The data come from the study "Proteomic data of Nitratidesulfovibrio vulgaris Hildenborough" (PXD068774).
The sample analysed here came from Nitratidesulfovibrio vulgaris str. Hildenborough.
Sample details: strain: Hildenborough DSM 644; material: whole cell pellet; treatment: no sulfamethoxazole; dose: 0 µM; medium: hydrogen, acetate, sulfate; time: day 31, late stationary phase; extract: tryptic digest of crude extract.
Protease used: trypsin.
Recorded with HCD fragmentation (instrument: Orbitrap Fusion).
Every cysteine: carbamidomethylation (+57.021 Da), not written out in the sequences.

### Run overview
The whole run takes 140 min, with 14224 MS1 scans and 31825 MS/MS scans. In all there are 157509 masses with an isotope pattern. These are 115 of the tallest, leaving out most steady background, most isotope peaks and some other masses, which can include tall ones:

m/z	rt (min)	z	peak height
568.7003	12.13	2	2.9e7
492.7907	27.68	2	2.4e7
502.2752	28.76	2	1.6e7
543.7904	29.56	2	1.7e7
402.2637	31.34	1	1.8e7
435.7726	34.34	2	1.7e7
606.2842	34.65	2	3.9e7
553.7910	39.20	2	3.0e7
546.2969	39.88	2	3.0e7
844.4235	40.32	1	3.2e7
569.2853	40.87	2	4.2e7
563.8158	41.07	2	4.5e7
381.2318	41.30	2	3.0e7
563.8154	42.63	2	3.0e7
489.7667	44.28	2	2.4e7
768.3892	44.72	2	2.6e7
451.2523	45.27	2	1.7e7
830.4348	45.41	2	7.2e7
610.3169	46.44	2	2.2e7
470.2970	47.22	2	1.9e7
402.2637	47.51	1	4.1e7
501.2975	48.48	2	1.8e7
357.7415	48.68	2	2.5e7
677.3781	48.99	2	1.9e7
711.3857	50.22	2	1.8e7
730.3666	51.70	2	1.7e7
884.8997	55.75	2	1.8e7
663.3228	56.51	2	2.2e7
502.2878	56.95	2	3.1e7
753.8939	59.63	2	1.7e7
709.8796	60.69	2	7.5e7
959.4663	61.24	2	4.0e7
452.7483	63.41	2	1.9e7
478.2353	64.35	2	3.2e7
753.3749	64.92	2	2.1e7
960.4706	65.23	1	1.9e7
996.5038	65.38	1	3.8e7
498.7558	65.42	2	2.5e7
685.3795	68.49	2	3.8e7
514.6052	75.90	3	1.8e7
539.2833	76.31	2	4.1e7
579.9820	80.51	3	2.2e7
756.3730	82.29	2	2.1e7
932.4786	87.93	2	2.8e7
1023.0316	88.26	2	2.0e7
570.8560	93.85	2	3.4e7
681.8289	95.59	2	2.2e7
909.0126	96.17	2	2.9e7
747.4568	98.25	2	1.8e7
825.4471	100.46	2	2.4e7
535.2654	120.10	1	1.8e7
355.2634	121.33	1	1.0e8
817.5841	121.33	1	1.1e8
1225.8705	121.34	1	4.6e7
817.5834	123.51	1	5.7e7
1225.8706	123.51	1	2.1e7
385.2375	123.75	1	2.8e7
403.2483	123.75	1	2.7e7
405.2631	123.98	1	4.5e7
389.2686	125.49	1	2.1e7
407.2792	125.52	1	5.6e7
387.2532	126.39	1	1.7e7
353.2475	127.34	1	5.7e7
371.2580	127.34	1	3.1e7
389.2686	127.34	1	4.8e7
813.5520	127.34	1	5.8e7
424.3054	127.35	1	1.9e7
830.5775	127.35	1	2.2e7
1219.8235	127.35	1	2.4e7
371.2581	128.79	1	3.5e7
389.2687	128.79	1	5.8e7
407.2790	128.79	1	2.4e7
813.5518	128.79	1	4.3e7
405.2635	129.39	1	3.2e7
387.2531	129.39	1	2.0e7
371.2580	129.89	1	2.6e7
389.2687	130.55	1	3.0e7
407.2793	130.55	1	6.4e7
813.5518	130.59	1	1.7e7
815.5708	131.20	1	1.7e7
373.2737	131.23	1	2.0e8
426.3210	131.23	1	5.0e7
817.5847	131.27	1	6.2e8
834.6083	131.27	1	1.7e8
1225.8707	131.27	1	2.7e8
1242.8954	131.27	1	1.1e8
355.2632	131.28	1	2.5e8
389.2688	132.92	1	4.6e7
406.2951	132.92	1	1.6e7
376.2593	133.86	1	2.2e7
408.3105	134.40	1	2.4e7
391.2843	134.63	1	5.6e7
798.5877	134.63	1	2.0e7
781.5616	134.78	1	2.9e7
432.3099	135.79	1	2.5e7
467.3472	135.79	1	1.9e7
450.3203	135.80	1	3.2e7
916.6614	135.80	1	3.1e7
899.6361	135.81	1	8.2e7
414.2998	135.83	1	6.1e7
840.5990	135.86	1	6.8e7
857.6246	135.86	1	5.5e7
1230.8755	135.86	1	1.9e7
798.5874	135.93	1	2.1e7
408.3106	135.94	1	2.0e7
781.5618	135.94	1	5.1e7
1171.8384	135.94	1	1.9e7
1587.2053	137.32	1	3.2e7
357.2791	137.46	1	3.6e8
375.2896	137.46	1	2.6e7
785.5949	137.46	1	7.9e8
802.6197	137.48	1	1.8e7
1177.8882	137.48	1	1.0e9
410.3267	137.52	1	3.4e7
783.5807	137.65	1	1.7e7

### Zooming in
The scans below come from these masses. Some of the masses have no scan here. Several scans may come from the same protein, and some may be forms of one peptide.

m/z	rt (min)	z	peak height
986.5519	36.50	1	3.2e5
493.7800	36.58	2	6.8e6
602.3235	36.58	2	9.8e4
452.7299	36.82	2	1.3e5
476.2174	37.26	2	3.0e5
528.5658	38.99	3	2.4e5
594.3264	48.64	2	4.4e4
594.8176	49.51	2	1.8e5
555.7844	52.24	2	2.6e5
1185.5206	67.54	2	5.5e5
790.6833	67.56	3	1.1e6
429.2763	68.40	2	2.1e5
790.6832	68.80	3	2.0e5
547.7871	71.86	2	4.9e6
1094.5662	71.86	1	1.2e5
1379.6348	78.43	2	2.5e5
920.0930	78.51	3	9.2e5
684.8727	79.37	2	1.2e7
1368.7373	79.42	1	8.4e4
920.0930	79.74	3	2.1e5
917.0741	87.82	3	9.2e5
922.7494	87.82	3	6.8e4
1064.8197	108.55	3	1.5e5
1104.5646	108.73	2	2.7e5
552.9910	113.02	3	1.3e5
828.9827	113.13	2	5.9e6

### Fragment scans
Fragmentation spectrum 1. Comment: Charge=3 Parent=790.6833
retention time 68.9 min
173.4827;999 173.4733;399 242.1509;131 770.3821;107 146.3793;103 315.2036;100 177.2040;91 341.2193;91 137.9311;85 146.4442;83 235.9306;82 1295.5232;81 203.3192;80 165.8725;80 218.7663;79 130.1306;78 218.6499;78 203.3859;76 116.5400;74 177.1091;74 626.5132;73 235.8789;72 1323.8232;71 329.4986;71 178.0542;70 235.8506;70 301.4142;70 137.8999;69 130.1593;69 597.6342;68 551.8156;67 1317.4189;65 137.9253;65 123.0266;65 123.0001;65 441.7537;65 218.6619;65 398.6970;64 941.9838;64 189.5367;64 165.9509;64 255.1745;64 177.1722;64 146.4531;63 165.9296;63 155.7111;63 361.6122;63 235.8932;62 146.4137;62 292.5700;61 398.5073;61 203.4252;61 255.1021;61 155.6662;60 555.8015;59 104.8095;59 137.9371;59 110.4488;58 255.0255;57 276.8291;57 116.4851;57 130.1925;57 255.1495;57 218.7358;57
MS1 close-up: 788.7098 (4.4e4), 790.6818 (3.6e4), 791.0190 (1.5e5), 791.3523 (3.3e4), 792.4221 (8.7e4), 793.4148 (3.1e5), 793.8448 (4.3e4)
ID: IQVFAQDCLGCGSCAEVCPAK
Estimated confidence: possible
Source protein: Pyruvate:ferredoxin oxidoreductase (poR, Q726T1), if the peptide is right
Ions assigned:
mz,ion
242.15,b2
315.20,y3
341.22,b3
1295.52,y12

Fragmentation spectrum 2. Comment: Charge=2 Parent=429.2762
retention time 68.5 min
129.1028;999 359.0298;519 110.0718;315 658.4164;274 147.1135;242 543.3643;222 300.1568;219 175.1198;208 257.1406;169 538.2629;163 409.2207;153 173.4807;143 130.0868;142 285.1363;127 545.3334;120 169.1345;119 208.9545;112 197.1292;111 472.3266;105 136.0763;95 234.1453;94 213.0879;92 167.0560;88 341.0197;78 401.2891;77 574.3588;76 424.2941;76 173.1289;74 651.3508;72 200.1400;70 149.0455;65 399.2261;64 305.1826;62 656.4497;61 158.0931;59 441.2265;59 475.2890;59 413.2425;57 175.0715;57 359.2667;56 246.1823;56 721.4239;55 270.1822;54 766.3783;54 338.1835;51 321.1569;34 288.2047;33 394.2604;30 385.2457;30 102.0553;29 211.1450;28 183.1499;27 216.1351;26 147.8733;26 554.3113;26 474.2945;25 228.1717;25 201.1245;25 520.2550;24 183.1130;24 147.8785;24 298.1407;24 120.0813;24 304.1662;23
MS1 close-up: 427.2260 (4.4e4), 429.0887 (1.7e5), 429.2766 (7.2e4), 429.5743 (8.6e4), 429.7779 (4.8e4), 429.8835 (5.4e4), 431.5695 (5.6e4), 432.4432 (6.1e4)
ID: AKLADLVK
Estimated confidence: confident
Source protein: Pyruvate:ferredoxin oxidoreductase (poR, Q726T1)
Ions assigned:
mz,ion
129.10,y1-H2O
130.09,y1-NH3
147.11,y1
183.11,b2-NH3
200.14,b2
246.18,y2
359.27,y3
385.25,y7-NH3²⁺
474.29,y4
545.33,y5
658.42,y6
Probable co-eluting peptide: KVPVPDLEAYR, 3+, precursor 429.57. Ions: y1 175.12, b2 228.17, y2 338.18, y3 409.22, b4 424.29, y4 538.26, y5 651.35, y6 766.38

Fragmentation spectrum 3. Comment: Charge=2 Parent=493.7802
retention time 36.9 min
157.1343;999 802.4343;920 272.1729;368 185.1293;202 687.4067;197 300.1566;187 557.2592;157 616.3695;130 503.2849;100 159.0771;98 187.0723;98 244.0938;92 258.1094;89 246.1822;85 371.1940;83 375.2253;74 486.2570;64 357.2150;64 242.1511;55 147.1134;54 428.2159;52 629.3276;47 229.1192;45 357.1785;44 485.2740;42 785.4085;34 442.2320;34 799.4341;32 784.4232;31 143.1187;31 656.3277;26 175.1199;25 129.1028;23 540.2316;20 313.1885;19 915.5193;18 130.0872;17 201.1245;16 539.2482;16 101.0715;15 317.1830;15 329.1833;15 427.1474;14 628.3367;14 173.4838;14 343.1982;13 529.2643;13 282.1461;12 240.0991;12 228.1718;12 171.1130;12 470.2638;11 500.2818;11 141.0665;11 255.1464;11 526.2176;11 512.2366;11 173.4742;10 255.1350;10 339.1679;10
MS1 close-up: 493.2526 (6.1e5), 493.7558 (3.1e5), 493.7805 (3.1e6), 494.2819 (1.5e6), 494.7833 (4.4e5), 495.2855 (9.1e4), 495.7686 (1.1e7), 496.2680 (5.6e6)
ID: AIDALQEVK
Estimated confidence: confident
Source protein: Pyruvate:ferredoxin oxidoreductase (poR, Q726T1)
Ions assigned:
mz,ion
101.07,immonium Q
129.10,y1-H2O
130.09,y1-NH3
147.11,y1
157.13,a2
185.13,b2
201.12,internal ID-CO
228.17,y2-H2O
229.12,internal ID
240.10,internal QE-H2O
242.15,internal LQ
246.18,y2
258.11,internal QE
282.15,b3-H2O
300.16,b3
313.19,internal ALQ
343.20,a4
357.22,y3-H2O
371.19,b4
375.23,y3
428.22,internal DALQ
442.23,internal ALQE
470.26,internal LQEV
485.27,y4-H2O
486.26,y4-NH3
503.28,y4
616.37,y5
687.41,y6
784.42,y7-H2O
785.41,y7-NH3
802.43,y7
915.52,y8
Probable co-eluting peptide: DAGLELDPR, 2+, precursor 493.25. Ions: y1 175.12, b2 187.07, b3 244.09, y2 272.17, b4 357.18, y4 500.28, y5 629.33, y7 799.43

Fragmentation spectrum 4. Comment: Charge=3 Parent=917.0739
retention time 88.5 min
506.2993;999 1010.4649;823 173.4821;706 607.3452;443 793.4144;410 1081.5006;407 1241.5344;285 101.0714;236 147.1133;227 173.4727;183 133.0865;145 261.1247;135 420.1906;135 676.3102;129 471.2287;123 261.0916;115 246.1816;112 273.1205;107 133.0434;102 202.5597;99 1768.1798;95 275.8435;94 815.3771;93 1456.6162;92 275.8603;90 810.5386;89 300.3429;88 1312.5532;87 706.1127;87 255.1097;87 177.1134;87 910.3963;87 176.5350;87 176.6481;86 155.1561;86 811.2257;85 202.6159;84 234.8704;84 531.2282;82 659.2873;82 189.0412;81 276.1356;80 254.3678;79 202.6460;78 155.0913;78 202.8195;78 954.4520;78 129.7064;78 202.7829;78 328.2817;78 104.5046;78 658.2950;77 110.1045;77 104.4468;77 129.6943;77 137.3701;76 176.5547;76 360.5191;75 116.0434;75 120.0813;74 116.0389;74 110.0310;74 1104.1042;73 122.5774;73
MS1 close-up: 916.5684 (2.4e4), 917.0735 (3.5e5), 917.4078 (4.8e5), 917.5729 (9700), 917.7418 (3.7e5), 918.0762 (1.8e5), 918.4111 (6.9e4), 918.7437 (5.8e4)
ID: GSQFQQPLMEFSGACAGCGETPYVK
Estimated confidence: confident
Source protein: Pyruvate:ferredoxin oxidoreductase (poR, Q726T1)
Ions assigned:
mz,ion
101.07,immonium Q
120.08,immonium F
133.04,immonium C(cam)
147.11,y1
246.18,y2
255.11,b3-H2O
261.09,internal ME
261.12,internal PY
273.12,b3
276.14,internal QF
420.19,b4
471.23,internal PLME
506.30,y4
531.23,b5-NH3
607.35,y5
658.30,b6-H2O
659.29,b6-NH3
676.31,b6
793.41,y7
1010.46,y9
1081.50,y10
1241.53,y11
1312.55,y12
1456.62,y14

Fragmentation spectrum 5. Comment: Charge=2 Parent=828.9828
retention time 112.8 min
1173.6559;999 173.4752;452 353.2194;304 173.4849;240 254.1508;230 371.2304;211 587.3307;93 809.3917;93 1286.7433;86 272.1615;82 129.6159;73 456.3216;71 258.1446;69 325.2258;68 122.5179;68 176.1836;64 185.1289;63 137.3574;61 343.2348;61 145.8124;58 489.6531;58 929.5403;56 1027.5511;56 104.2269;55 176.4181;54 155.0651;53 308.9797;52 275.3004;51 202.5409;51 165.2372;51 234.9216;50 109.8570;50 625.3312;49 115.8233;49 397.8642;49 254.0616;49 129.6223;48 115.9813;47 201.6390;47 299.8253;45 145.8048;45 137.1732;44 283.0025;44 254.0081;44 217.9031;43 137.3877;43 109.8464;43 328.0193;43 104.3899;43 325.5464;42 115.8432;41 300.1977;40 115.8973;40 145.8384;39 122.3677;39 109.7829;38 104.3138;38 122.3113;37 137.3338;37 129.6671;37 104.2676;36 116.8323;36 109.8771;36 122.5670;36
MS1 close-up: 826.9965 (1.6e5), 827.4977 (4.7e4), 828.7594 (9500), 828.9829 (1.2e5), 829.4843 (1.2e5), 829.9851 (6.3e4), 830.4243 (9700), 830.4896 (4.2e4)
ID: LASVIPFEQAVELLK
Estimated confidence: probable
Source protein: Pyruvate:ferredoxin oxidoreductase (poR, Q726T1)
Ions assigned:
mz,ion
185.13,b2
254.15,b3-H2O
258.14,internal ASV
272.16,b3
343.23,a4
353.22,b4-H2O
371.23,b4
587.33,y10²⁺
929.54,y8
1173.66,y10
1286.74,y11

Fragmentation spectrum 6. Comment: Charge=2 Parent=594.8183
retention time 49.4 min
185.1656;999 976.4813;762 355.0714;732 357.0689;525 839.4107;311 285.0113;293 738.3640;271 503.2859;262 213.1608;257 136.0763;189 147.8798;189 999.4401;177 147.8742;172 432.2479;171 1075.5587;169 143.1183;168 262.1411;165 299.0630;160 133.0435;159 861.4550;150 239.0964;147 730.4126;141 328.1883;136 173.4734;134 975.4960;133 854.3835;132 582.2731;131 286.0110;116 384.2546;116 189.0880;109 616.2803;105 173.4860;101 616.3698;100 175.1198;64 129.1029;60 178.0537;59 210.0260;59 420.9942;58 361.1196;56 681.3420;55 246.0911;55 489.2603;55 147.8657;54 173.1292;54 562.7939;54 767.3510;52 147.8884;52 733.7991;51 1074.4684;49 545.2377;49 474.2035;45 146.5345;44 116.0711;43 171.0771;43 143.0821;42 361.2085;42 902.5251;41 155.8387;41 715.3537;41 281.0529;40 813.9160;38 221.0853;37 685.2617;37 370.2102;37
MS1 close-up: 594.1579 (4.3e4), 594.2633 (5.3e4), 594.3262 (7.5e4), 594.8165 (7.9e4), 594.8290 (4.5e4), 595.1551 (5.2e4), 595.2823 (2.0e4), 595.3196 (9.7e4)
ID: IVN[Deamidated]MNIAAVDK
Estimated confidence: confident
Source protein: Pyruvate:ferredoxin oxidoreductase (poR, Q726T1)
Ions assigned:
mz,ion
129.10,y1-H2O
185.17,a2
213.16,b2
262.14,y2
328.19,b3
361.12,internal N[Deamidated]MN
361.21,y3
370.21,internal NIAA
432.25,y4
474.20,internal N[Deamidated]MNI
503.29,y5
616.37,y6
730.41,y7
861.46,y8
976.48,y9
1075.56,y10

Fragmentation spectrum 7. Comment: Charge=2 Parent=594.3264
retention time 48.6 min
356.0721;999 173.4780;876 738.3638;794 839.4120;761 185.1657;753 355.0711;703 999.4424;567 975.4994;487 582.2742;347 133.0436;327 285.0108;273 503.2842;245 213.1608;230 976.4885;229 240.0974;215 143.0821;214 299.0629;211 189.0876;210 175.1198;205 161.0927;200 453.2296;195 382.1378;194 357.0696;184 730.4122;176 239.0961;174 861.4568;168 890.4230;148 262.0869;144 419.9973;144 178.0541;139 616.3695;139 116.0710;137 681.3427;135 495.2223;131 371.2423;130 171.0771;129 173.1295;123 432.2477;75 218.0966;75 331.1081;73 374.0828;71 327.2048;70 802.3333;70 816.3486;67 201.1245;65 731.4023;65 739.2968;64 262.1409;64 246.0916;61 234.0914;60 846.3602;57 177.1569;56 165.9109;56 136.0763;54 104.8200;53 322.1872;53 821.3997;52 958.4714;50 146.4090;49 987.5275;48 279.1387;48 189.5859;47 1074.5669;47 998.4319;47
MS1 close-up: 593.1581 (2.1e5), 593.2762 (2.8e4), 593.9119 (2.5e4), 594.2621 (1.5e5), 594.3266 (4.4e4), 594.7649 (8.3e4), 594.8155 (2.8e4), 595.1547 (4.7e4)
Compared with scan 6, the neutral mass is about 0.98 Da lighter. The peaks in common include that scan's b2, y2, y4, y5, y6, y7 and y8. Shifted by that mass: scan 6's b3 to 327.20, y9 to 975.50, y10 to 1074.57.
ID: IVNMNIAAVDK
Estimated confidence: confident
Source protein: Pyruvate:ferredoxin oxidoreductase (poR, Q726T1)
Ions assigned:
mz,ion
185.17,a2
213.16,b2
262.14,y2
327.20,b3
432.25,y4
503.28,y5
616.37,y6
730.41,y7
861.46,y8
958.47,y9-NH3
975.50,y9
1074.57,y10
Probable co-eluting peptide: STCTGVEMFR, 2+, precursor 594.26. Ions: y1 175.12, b2 189.09, y2 322.19, y3 453.23, y4 582.27, y5 681.34, y6 738.36, y7 839.41, y8 999.44

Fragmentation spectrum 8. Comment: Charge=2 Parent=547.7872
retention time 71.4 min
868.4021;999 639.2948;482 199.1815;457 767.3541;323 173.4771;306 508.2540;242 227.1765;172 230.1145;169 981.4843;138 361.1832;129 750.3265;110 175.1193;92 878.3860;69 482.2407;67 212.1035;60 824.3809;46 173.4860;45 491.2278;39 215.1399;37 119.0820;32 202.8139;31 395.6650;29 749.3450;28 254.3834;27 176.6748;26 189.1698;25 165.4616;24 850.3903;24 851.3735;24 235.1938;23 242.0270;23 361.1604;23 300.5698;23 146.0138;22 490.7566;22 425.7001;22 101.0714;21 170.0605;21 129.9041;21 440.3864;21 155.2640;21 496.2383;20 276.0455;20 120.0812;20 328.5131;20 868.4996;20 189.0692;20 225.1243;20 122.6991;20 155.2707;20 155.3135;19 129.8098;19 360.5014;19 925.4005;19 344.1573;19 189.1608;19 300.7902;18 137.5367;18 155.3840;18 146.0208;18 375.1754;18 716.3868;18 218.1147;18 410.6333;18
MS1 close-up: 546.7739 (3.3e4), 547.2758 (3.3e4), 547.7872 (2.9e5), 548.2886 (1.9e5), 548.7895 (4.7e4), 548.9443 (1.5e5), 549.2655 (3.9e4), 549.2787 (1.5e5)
ID: LLTQMFGER
Estimated confidence: confident
Source protein: Pyruvate:ferredoxin oxidoreductase (poR, Q726T1)
Ions assigned:
mz,ion
101.07,immonium Q
120.08,immonium F
175.12,y1
199.18,a2
212.10,internal TQ-H2O
215.14,internal LT
227.18,b2
230.11,internal TQ
344.16,y3-NH3
361.18,y3
375.18,y6-H2O²⁺
425.70,y7-H2O²⁺
482.24,y8-H2O²⁺
491.23,y4-NH3
508.25,y4
639.29,y5
716.39,b6-H2O
749.35,y6-H2O
750.33,y6-NH3
767.35,y6
850.39,y7-H2O
851.37,y7-NH3
868.40,y7
981.48,y8

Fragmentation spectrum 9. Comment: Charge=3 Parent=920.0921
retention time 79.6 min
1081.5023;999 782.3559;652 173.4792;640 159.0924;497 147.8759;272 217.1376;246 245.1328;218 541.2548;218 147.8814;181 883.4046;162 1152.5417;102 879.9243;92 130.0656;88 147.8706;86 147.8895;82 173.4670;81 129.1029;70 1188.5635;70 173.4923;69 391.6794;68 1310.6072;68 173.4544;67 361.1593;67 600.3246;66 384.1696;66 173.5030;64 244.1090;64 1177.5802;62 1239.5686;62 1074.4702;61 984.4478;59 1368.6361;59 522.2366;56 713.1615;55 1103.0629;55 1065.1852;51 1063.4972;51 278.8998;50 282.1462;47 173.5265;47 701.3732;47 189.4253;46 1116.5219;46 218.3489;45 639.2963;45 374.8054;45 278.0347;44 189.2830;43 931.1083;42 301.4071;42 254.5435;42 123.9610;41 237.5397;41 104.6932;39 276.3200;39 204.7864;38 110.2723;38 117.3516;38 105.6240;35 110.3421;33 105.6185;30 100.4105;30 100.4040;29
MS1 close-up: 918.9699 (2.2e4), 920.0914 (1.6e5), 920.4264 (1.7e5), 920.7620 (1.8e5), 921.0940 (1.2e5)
ID: MIVANATGCSSIWGASAPTTPYCTNK
Estimated confidence: probable
Source protein: Pyruvate:ferredoxin oxidoreductase (poR, Q726T1)
Ions assigned:
mz,ion
129.10,y1-H2O
159.09,immonium W
217.14,a2
244.11,internal WG
245.13,b2
391.68,y6²⁺
522.24,y4
541.25,y9²⁺
600.32,b6
701.37,b7
782.36,y6
883.40,y7
984.45,y8
1063.50,y9-H2O
1074.47,b11-H2O
1081.50,y9
1152.54,y10
1239.57,y11
1310.61,y12

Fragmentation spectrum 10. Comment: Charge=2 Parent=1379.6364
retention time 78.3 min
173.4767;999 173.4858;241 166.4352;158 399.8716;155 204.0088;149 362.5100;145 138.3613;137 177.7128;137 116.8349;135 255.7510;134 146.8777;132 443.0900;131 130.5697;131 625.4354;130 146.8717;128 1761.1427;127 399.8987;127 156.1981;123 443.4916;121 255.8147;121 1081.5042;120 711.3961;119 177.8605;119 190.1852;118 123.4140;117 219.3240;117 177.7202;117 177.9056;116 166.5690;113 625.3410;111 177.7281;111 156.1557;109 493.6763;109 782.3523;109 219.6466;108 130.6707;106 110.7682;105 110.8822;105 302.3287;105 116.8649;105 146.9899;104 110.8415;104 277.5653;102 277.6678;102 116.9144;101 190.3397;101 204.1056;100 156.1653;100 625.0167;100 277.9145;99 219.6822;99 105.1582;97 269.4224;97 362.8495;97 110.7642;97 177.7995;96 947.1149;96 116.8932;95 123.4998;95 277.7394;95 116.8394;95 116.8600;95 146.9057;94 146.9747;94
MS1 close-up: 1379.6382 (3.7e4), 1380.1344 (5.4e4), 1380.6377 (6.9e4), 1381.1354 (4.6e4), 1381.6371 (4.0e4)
ID: MIVANATGCSSIWGASAPTTPYCTNK
Estimated confidence: possible
Source protein: Pyruvate:ferredoxin oxidoreductase (poR, Q726T1), if the peptide is right
Ions assigned:
mz,ion
782.35,y6
1081.50,y9

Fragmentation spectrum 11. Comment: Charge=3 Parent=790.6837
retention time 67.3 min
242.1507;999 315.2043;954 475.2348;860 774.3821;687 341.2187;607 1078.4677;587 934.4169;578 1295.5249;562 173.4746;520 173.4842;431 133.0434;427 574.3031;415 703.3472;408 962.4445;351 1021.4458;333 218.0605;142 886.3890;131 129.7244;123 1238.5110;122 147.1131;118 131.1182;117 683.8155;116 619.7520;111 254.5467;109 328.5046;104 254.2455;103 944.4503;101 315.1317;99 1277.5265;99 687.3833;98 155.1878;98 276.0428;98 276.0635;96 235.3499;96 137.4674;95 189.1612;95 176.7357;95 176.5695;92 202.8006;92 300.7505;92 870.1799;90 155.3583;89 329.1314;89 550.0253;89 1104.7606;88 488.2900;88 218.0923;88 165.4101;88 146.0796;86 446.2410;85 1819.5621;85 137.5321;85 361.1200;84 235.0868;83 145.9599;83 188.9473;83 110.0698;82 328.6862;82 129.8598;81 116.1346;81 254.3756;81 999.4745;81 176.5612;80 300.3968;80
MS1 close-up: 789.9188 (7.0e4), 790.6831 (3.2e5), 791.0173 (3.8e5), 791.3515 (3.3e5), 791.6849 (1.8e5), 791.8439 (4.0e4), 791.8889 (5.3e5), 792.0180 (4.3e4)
ID: IQVFAQDCLGCGSCAEVCPAK
Estimated confidence: confident
Source protein: Pyruvate:ferredoxin oxidoreductase (poR, Q726T1)
Ions assigned:
mz,ion
133.04,immonium C(cam)
147.11,y1
218.06,internal GC
242.15,b2
276.06,internal DC
315.13,internal AQD
315.20,y3
329.13,internal CPA
341.22,b3
361.12,internal CAE
446.24,internal QVFA
475.23,y4
488.29,b4
574.30,y5
619.75,y11²⁺
687.38,b6
703.35,y6
774.38,y7
934.42,y8
962.44,b8
1021.45,y9
1078.47,y10
1238.51,y11
1295.52,y12

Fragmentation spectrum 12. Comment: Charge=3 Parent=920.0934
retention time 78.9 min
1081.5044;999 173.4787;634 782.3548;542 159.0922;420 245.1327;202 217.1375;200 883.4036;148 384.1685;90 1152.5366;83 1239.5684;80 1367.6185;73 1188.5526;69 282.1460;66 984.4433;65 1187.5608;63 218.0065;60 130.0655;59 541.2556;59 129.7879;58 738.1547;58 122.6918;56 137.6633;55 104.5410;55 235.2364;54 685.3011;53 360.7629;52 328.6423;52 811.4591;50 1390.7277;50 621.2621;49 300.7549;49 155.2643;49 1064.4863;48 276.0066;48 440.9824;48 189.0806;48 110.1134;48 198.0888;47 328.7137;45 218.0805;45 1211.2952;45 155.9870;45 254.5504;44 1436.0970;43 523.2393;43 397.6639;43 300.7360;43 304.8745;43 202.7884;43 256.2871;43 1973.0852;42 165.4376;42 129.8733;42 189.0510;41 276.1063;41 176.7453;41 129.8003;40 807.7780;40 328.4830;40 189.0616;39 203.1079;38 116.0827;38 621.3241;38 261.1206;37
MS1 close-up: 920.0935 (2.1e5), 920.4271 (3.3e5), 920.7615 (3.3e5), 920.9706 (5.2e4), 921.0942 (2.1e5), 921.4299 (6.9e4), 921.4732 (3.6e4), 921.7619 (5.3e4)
Same precursor as scan 9. Recurring here: that scan's b2, y6, y7, y8, y9, y9²⁺, y10 and y11.
ID: MIVANATGCSSIWGASAPTTPYCTNK
Estimated confidence: probable
Source protein: Pyruvate:ferredoxin oxidoreductase (poR, Q726T1)
Ions assigned:
mz,ion
159.09,immonium W
217.14,a2
245.13,b2
541.26,y9²⁺
685.30,y5
782.35,y6
883.40,y7
984.44,y8
1064.49,y9-NH3
1081.50,y9
1152.54,y10
1187.56,b12-H2O
1188.55,b12-NH3
1239.57,y11
1367.62,y13

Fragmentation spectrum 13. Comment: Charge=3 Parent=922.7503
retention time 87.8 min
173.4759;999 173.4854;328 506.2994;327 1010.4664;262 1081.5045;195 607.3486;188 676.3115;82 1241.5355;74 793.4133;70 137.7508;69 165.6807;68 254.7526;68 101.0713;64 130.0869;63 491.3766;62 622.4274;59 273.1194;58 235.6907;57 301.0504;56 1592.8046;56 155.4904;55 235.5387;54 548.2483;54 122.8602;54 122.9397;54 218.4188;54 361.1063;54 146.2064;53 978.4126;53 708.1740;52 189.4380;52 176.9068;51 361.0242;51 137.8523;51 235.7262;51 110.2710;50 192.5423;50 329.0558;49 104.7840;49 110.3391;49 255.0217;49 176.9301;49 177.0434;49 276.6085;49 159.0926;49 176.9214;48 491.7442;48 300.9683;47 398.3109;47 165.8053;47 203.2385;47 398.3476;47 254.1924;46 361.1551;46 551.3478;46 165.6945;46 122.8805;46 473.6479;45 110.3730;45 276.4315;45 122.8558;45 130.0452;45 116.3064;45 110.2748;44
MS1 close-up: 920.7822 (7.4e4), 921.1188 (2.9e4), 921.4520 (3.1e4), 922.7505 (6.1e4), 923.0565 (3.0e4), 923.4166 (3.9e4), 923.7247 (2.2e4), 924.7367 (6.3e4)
ID: GSQFQQPLM[Oxidation]EFSGACAGCGETPYVK selected as M+1
Estimated confidence: probable
Source protein: Pyruvate:ferredoxin oxidoreductase (poR, Q726T1)
Ions assigned:
mz,ion
101.07,immonium Q
130.09,y1-NH3
273.12,b3
506.30,y4
548.25,b5
607.35,y5
676.31,b6
793.41,y7
1010.47,y9
1081.50,y10
1241.54,y11

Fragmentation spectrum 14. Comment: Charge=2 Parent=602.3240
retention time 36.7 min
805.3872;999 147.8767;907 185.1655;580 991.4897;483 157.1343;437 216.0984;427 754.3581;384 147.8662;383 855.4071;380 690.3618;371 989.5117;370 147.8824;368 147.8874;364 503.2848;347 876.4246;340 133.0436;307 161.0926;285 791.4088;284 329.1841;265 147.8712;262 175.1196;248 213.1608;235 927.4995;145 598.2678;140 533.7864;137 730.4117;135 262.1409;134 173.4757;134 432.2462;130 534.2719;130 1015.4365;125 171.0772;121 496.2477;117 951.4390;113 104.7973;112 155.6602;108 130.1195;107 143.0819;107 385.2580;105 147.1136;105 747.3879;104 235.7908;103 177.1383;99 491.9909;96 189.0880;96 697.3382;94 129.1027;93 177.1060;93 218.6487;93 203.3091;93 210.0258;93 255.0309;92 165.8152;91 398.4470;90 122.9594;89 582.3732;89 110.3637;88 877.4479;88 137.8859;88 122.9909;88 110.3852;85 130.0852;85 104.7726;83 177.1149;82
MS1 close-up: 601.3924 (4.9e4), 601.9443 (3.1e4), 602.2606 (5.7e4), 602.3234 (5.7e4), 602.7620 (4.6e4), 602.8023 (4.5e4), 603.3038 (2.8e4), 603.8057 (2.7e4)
Against scan 7, this peptide measures about 16.00 Da heavier. Shared peaks include that scan's b2, y2, y4, y5 and y7. Moved by the same mass: scan 7's y8 to 877.45, y9 to 991.49.
ID: IVNM[Oxidation]NIAAVDK
Estimated confidence: confident
Source protein: Pyruvate:ferredoxin oxidoreductase (poR, Q726T1)
Ions assigned:
mz,ion
129.10,y1-H2O
130.09,y1-NH3
147.11,y1
185.17,a2
213.16,b2
262.14,y2
432.25,y4
496.25,y9²⁺
503.28,y5
730.41,y7
877.45,y8
991.49,y9
Probable co-eluting peptide: SQLAPEQFER, 2+, precursor 602.80. Ions: y1 175.12, b2 216.10, b3 329.18, y6 805.39, y7 876.42, y8 989.51

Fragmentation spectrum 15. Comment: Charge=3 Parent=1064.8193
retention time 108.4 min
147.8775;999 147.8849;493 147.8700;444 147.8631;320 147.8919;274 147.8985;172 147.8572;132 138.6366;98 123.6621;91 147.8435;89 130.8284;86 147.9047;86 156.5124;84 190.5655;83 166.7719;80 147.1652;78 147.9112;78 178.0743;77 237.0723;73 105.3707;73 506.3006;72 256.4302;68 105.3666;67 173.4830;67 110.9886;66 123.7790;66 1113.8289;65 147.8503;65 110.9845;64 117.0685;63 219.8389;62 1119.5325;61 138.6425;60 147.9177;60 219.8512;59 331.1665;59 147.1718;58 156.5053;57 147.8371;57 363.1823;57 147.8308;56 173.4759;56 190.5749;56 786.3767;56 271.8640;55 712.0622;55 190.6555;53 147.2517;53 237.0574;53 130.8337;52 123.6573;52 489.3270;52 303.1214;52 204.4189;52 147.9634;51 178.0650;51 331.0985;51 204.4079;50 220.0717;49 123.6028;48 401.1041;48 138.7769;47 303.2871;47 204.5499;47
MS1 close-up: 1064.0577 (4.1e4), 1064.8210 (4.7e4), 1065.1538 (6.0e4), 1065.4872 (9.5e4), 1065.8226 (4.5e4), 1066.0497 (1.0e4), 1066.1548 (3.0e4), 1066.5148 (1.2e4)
ID: DSLKGSQFQQPLMEFSGACAGCGETPYVK
Estimated confidence: possible
Source protein: Pyruvate:ferredoxin oxidoreductase (poR, Q726T1), if the peptide is right
Ions assigned:
mz,ion
506.30,y4
786.38,b14-H2O²⁺
1119.53,b10

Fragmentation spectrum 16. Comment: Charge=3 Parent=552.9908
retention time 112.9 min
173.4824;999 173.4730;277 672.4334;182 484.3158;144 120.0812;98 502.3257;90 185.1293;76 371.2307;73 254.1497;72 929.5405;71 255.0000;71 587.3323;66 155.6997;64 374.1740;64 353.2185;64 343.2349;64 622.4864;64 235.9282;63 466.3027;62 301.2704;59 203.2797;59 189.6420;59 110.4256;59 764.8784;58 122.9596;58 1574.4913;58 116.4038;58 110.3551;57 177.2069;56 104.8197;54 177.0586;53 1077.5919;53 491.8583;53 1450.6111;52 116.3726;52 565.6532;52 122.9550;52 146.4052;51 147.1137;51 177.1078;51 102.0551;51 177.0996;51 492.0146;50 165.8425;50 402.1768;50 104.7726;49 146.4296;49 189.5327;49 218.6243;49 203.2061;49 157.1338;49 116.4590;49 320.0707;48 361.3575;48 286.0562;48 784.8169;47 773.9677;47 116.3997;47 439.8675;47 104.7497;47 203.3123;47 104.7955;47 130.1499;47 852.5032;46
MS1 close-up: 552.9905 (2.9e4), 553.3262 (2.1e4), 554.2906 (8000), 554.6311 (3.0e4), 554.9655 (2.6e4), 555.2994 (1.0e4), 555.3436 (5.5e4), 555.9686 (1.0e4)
Same neutral mass as scan 5, in a different charge state and at about the same time. Recurring here: that scan's b2, b4, y8 and y10²⁺.
ID: LASVIPFEQAVELLK
Estimated confidence: confident
Source protein: Pyruvate:ferredoxin oxidoreductase (poR, Q726T1)
Ions assigned:
mz,ion
102.06,immonium E
120.08,immonium F
147.11,y1
157.13,a2
185.13,b2
254.15,b3-H2O
343.23,a4
353.22,b4-H2O
371.23,b4
374.17,internal PFE
466.30,b5-H2O
484.32,b5
502.33,y4
587.33,y10²⁺
672.43,y6
929.54,y8

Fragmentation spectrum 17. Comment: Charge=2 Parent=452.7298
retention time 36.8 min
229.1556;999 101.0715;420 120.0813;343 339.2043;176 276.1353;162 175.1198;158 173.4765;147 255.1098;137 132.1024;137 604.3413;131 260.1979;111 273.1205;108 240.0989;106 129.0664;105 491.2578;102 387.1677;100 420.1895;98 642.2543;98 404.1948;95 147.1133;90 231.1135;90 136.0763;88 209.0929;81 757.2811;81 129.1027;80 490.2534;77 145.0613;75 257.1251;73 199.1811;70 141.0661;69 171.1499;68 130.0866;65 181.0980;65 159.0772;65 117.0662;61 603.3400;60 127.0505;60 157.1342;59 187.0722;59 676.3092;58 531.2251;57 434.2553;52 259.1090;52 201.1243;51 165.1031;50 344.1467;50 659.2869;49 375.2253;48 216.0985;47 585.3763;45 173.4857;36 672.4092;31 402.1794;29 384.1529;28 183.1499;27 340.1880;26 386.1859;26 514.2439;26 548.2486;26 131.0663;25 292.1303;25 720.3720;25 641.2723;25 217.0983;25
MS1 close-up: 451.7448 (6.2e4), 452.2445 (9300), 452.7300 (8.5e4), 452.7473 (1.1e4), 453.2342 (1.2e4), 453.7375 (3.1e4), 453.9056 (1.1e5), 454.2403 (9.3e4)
Relative to scan 4, the neutral mass is about 1844.75 Da lighter. Shared peaks include that scan's b3, b4 and b6.
ID: GSQFQQPL
Estimated confidence: confident
Source protein: Pyruvate:ferredoxin oxidoreductase (poR, Q726T1)
Ions assigned:
mz,ion
101.07,immonium Q
117.07,a2
120.08,immonium F
127.05,b2-H2O
132.10,y1
145.06,b2
229.16,y2
255.11,b3-H2O
273.12,b3
339.20,y3-H2O
340.19,y3-NH3
402.18,b4-H2O
404.19,internal QFQ
420.19,b4
531.23,b5-NH3
548.25,b5
659.29,b6-NH3
676.31,b6

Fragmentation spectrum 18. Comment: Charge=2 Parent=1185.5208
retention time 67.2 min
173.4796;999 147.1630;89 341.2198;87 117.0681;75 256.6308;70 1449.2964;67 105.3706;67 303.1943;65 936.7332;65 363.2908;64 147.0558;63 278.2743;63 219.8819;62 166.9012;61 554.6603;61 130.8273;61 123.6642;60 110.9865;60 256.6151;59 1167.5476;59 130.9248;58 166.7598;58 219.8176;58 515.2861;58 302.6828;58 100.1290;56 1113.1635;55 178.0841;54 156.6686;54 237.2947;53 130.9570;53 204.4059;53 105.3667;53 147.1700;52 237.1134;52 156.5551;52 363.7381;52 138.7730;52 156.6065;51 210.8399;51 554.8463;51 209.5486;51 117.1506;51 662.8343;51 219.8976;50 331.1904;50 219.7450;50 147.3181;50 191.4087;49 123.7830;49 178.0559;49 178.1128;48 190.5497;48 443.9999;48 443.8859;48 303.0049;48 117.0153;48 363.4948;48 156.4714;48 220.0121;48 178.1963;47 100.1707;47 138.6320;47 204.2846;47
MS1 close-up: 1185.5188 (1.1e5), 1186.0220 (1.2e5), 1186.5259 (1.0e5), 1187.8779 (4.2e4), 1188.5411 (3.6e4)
ID: IQVFAQDCLGCGSCAEVCPAK
Estimated confidence: possible
Source protein: Pyruvate:ferredoxin oxidoreductase (poR, Q726T1), if the peptide is right
Ions assigned:
mz,ion
341.22,b3

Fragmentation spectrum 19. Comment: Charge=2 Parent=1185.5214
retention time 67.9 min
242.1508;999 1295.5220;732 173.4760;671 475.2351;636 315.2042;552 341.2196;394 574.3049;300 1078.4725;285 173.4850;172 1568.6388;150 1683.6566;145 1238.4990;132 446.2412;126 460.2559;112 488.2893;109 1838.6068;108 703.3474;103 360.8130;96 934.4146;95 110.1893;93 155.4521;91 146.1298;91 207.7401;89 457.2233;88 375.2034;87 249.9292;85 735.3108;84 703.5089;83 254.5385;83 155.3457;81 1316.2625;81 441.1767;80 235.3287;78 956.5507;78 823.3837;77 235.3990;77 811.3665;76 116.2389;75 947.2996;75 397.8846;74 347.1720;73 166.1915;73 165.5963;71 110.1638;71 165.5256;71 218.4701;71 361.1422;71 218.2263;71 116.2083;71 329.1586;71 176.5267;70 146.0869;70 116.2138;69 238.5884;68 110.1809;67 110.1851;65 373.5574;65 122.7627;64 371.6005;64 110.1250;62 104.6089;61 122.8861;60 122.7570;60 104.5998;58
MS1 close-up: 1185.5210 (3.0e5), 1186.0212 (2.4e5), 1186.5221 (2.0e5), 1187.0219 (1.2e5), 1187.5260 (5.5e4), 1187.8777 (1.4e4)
The same neutral mass as scan 11, at another charge. The peaks in common include that scan's y3, y4, y5, y6, y8, y10, y11 and y12.
ID: IQVFAQDCLGCGSCAEVCPAK
Estimated confidence: confident
Source protein: Pyruvate:ferredoxin oxidoreductase (poR, Q726T1)
Ions assigned:
mz,ion
242.15,b2
315.20,y3
341.22,b3
347.17,internal FAQ
375.20,internal QVF
446.24,internal QVFA
457.22,y4-H2O
475.24,y4
488.29,b4
574.30,y5
703.35,y6
934.41,y8
1078.47,y10
1238.50,y11
1295.52,y12
1568.64,y14
1683.66,y15

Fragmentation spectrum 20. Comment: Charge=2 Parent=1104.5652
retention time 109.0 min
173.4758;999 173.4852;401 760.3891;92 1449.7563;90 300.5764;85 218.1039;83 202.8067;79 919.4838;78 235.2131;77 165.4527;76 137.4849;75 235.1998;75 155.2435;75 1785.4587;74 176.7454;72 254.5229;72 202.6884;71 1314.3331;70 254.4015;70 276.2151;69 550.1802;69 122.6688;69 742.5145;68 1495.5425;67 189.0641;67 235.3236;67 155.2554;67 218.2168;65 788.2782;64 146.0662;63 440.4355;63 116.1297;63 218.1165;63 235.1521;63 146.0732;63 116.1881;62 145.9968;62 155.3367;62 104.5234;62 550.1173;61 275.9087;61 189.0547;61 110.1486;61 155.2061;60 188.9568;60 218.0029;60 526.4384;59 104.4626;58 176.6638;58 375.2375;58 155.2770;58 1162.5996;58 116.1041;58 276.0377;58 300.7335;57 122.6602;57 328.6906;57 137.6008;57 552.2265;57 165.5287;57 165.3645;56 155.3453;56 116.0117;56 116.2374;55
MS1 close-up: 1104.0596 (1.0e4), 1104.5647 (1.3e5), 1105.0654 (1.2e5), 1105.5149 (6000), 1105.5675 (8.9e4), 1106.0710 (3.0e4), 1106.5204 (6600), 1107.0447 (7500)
ID: LPVSSFEPDGLFPVGTAAFEK
Estimated confidence: possible
Source protein: Pyruvate:ferredoxin oxidoreductase (poR, Q726T1), if the peptide is right
Ions assigned:
mz,ion
760.39,b7
919.48,y9
1162.60,y11-NH3

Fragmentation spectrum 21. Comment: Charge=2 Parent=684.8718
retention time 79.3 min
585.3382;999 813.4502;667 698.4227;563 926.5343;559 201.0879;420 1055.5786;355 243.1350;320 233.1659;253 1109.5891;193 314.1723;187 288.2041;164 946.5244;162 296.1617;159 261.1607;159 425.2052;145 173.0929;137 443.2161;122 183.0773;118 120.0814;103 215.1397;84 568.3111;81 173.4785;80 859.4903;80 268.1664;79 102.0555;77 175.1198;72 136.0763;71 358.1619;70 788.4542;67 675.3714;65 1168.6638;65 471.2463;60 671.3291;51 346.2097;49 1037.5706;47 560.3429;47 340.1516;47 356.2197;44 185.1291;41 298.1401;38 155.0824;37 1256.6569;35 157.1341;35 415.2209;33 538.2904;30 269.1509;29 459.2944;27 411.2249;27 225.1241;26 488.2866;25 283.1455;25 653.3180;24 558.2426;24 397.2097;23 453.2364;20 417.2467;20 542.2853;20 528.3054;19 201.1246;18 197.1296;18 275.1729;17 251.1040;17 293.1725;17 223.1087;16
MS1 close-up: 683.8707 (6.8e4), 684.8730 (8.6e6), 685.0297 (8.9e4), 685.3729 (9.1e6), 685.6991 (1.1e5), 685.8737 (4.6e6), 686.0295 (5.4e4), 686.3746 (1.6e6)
ID: EALELDIPAELR
Estimated confidence: confident
Source protein: Pyruvate:ferredoxin oxidoreductase (poR, Q726T1)
Ions assigned:
mz,ion
102.06,a1
157.13,internal AL-CO
173.09,a2
175.12,y1
183.08,b2-H2O
185.13,internal AL
201.09,b2
215.14,internal LE-CO
225.12,internal LE-H2O
243.14,internal LE
288.20,y2
296.16,b3-H2O
298.14,internal PAE
314.17,b3
340.15,internal ELD-H2O
356.22,internal LEL
358.16,internal ELD
397.21,internal DIPA
411.22,internal IPAE
415.22,a4
417.25,y3
425.21,b4-H2O
443.22,b4
471.25,internal LELD
488.29,y4
538.29,b5-H2O
568.31,y5-NH3
585.34,y5
653.32,b6-H2O
671.33,b6
698.42,y6
813.45,y7
926.53,y8
1037.57,y9-H2O
1055.58,y9
1168.66,y10

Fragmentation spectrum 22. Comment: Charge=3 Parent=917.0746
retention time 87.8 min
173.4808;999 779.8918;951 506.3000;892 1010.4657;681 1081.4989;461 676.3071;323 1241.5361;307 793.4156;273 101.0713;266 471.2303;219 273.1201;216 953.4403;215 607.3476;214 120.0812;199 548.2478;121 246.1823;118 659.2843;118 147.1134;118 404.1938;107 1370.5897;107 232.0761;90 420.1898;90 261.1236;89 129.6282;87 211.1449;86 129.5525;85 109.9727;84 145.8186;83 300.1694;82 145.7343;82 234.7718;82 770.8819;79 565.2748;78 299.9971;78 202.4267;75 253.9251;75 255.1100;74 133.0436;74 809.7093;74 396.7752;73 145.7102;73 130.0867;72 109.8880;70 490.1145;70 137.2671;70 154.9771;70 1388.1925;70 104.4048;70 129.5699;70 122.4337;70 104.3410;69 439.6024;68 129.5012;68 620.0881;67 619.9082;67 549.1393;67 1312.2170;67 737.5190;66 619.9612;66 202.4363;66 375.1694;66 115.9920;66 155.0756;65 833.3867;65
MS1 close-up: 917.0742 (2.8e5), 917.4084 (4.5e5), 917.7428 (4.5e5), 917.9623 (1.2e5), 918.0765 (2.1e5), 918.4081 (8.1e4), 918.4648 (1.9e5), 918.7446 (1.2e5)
Same precursor as scan 4. Recurring here: scan 4's y1, y2, y4, y5, y7, y9, y10 and y11.
ID: GSQFQQPLMEFSGACAGCGETPYVK
Estimated confidence: confident
Source protein: Pyruvate:ferredoxin oxidoreductase (poR, Q726T1)
Ions assigned:
mz,ion
101.07,immonium Q
120.08,immonium F
130.09,y1-NH3
133.04,immonium C(cam)
147.11,y1
211.14,internal PL
232.08,internal AC
246.18,y2
255.11,b3-H2O
261.12,internal PY
273.12,b3
404.19,internal QFQ
420.19,b4
471.23,internal PLME
506.30,y4
548.25,b5
607.35,y5
659.28,b6-NH3
676.31,b6
793.42,y7
953.44,y8
1010.47,y9
1081.50,y10
1241.54,y11

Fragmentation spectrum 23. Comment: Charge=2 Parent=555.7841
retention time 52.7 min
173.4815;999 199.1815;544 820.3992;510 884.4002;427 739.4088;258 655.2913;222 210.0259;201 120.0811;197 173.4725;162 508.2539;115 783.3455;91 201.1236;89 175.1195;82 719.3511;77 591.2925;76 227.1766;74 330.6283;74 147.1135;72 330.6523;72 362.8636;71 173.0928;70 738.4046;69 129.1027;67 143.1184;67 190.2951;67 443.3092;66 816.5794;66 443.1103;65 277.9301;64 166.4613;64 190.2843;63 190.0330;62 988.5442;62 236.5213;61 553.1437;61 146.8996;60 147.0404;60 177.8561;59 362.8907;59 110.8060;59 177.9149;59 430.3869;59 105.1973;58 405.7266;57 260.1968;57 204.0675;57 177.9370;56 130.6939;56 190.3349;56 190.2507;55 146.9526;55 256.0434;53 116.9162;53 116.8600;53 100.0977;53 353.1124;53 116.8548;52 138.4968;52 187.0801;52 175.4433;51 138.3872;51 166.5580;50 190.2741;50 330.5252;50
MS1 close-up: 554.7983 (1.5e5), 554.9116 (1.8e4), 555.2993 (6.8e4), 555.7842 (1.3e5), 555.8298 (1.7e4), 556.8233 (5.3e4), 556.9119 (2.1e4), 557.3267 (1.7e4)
Compared with scan 8, the neutral mass is about 15.99 Da heavier. Shared peaks include scan 8's b2, y1 and y4. Moved by the same mass: scan 8's y5 to 655.29, y6 to 783.35, y7 to 884.40.
ID: LLTQM[Oxidation]FGER
Estimated confidence: confident
Source protein: Pyruvate:ferredoxin oxidoreductase (poR, Q726T1)
Ions assigned:
mz,ion
120.08,immonium F
175.12,y1
199.18,a2
227.18,b2
508.25,y4
591.29,y5-CH4SO
655.29,y5
719.35,y6-CH4SO
783.35,y6
820.40,y7-CH4SO
884.40,y7

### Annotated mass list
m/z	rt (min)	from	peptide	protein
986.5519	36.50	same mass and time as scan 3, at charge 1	AIDALQEVK	poR
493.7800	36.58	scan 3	AIDALQEVK	poR
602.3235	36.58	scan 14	IVNM[Oxidation]NIAAVDK	poR
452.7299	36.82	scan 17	GSQFQQPL	poR
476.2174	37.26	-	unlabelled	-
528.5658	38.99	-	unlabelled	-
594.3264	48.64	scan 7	IVNMNIAAVDK	poR
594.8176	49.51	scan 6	IVN[Deamidated]MNIAAVDK	poR
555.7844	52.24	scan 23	LLTQM[Oxidation]FGER	poR
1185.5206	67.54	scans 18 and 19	IQVFAQDCLGCGSCAEVCPAK	poR
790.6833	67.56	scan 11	IQVFAQDCLGCGSCAEVCPAK	poR
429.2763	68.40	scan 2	AKLADLVK	poR
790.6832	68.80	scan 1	IQVFAQDCLGCGSCAEVCPAK (uncertain)	poR, if the peptide is right
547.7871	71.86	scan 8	LLTQMFGER	poR
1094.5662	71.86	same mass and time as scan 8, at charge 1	LLTQMFGER	poR
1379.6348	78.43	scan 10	MIVANATGCSSIWGASAPTTPYCTNK (uncertain)	poR, if the peptide is right
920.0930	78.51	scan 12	MIVANATGCSSIWGASAPTTPYCTNK	poR
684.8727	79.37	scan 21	EALELDIPAELR	poR
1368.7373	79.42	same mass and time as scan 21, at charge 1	EALELDIPAELR	poR
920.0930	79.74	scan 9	MIVANATGCSSIWGASAPTTPYCTNK	poR
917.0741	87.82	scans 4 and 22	GSQFQQPLMEFSGACAGCGETPYVK	poR
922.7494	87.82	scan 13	GSQFQQPLM[Oxidation]EFSGACAGCGETPYVK selected as M+1	poR
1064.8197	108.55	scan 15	DSLKGSQFQQPLMEFSGACAGCGETPYVK (only a guess)	poR, if the peptide is right
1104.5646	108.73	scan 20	LPVSSFEPDGLFPVGTAAFEK (uncertain)	poR, if the peptide is right
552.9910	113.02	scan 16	LASVIPFEQAVELLK	poR
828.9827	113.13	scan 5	LASVIPFEQAVELLK	poR

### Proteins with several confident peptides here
- Scans 2, 3, 4, 5, 6, 7, 8, 9, 11, 12, 13, 14, 16, 17, 19, 21, 22 and 23: 10 peptides of Pyruvate:ferredoxin oxidoreductase (poR, Q726T1). These scans cover residues 569-583, 597-616, 737-757, 798-857 and 888-907 of its 1215 residues. Scans 1, 10, 15, 18 and 20 may belong here too.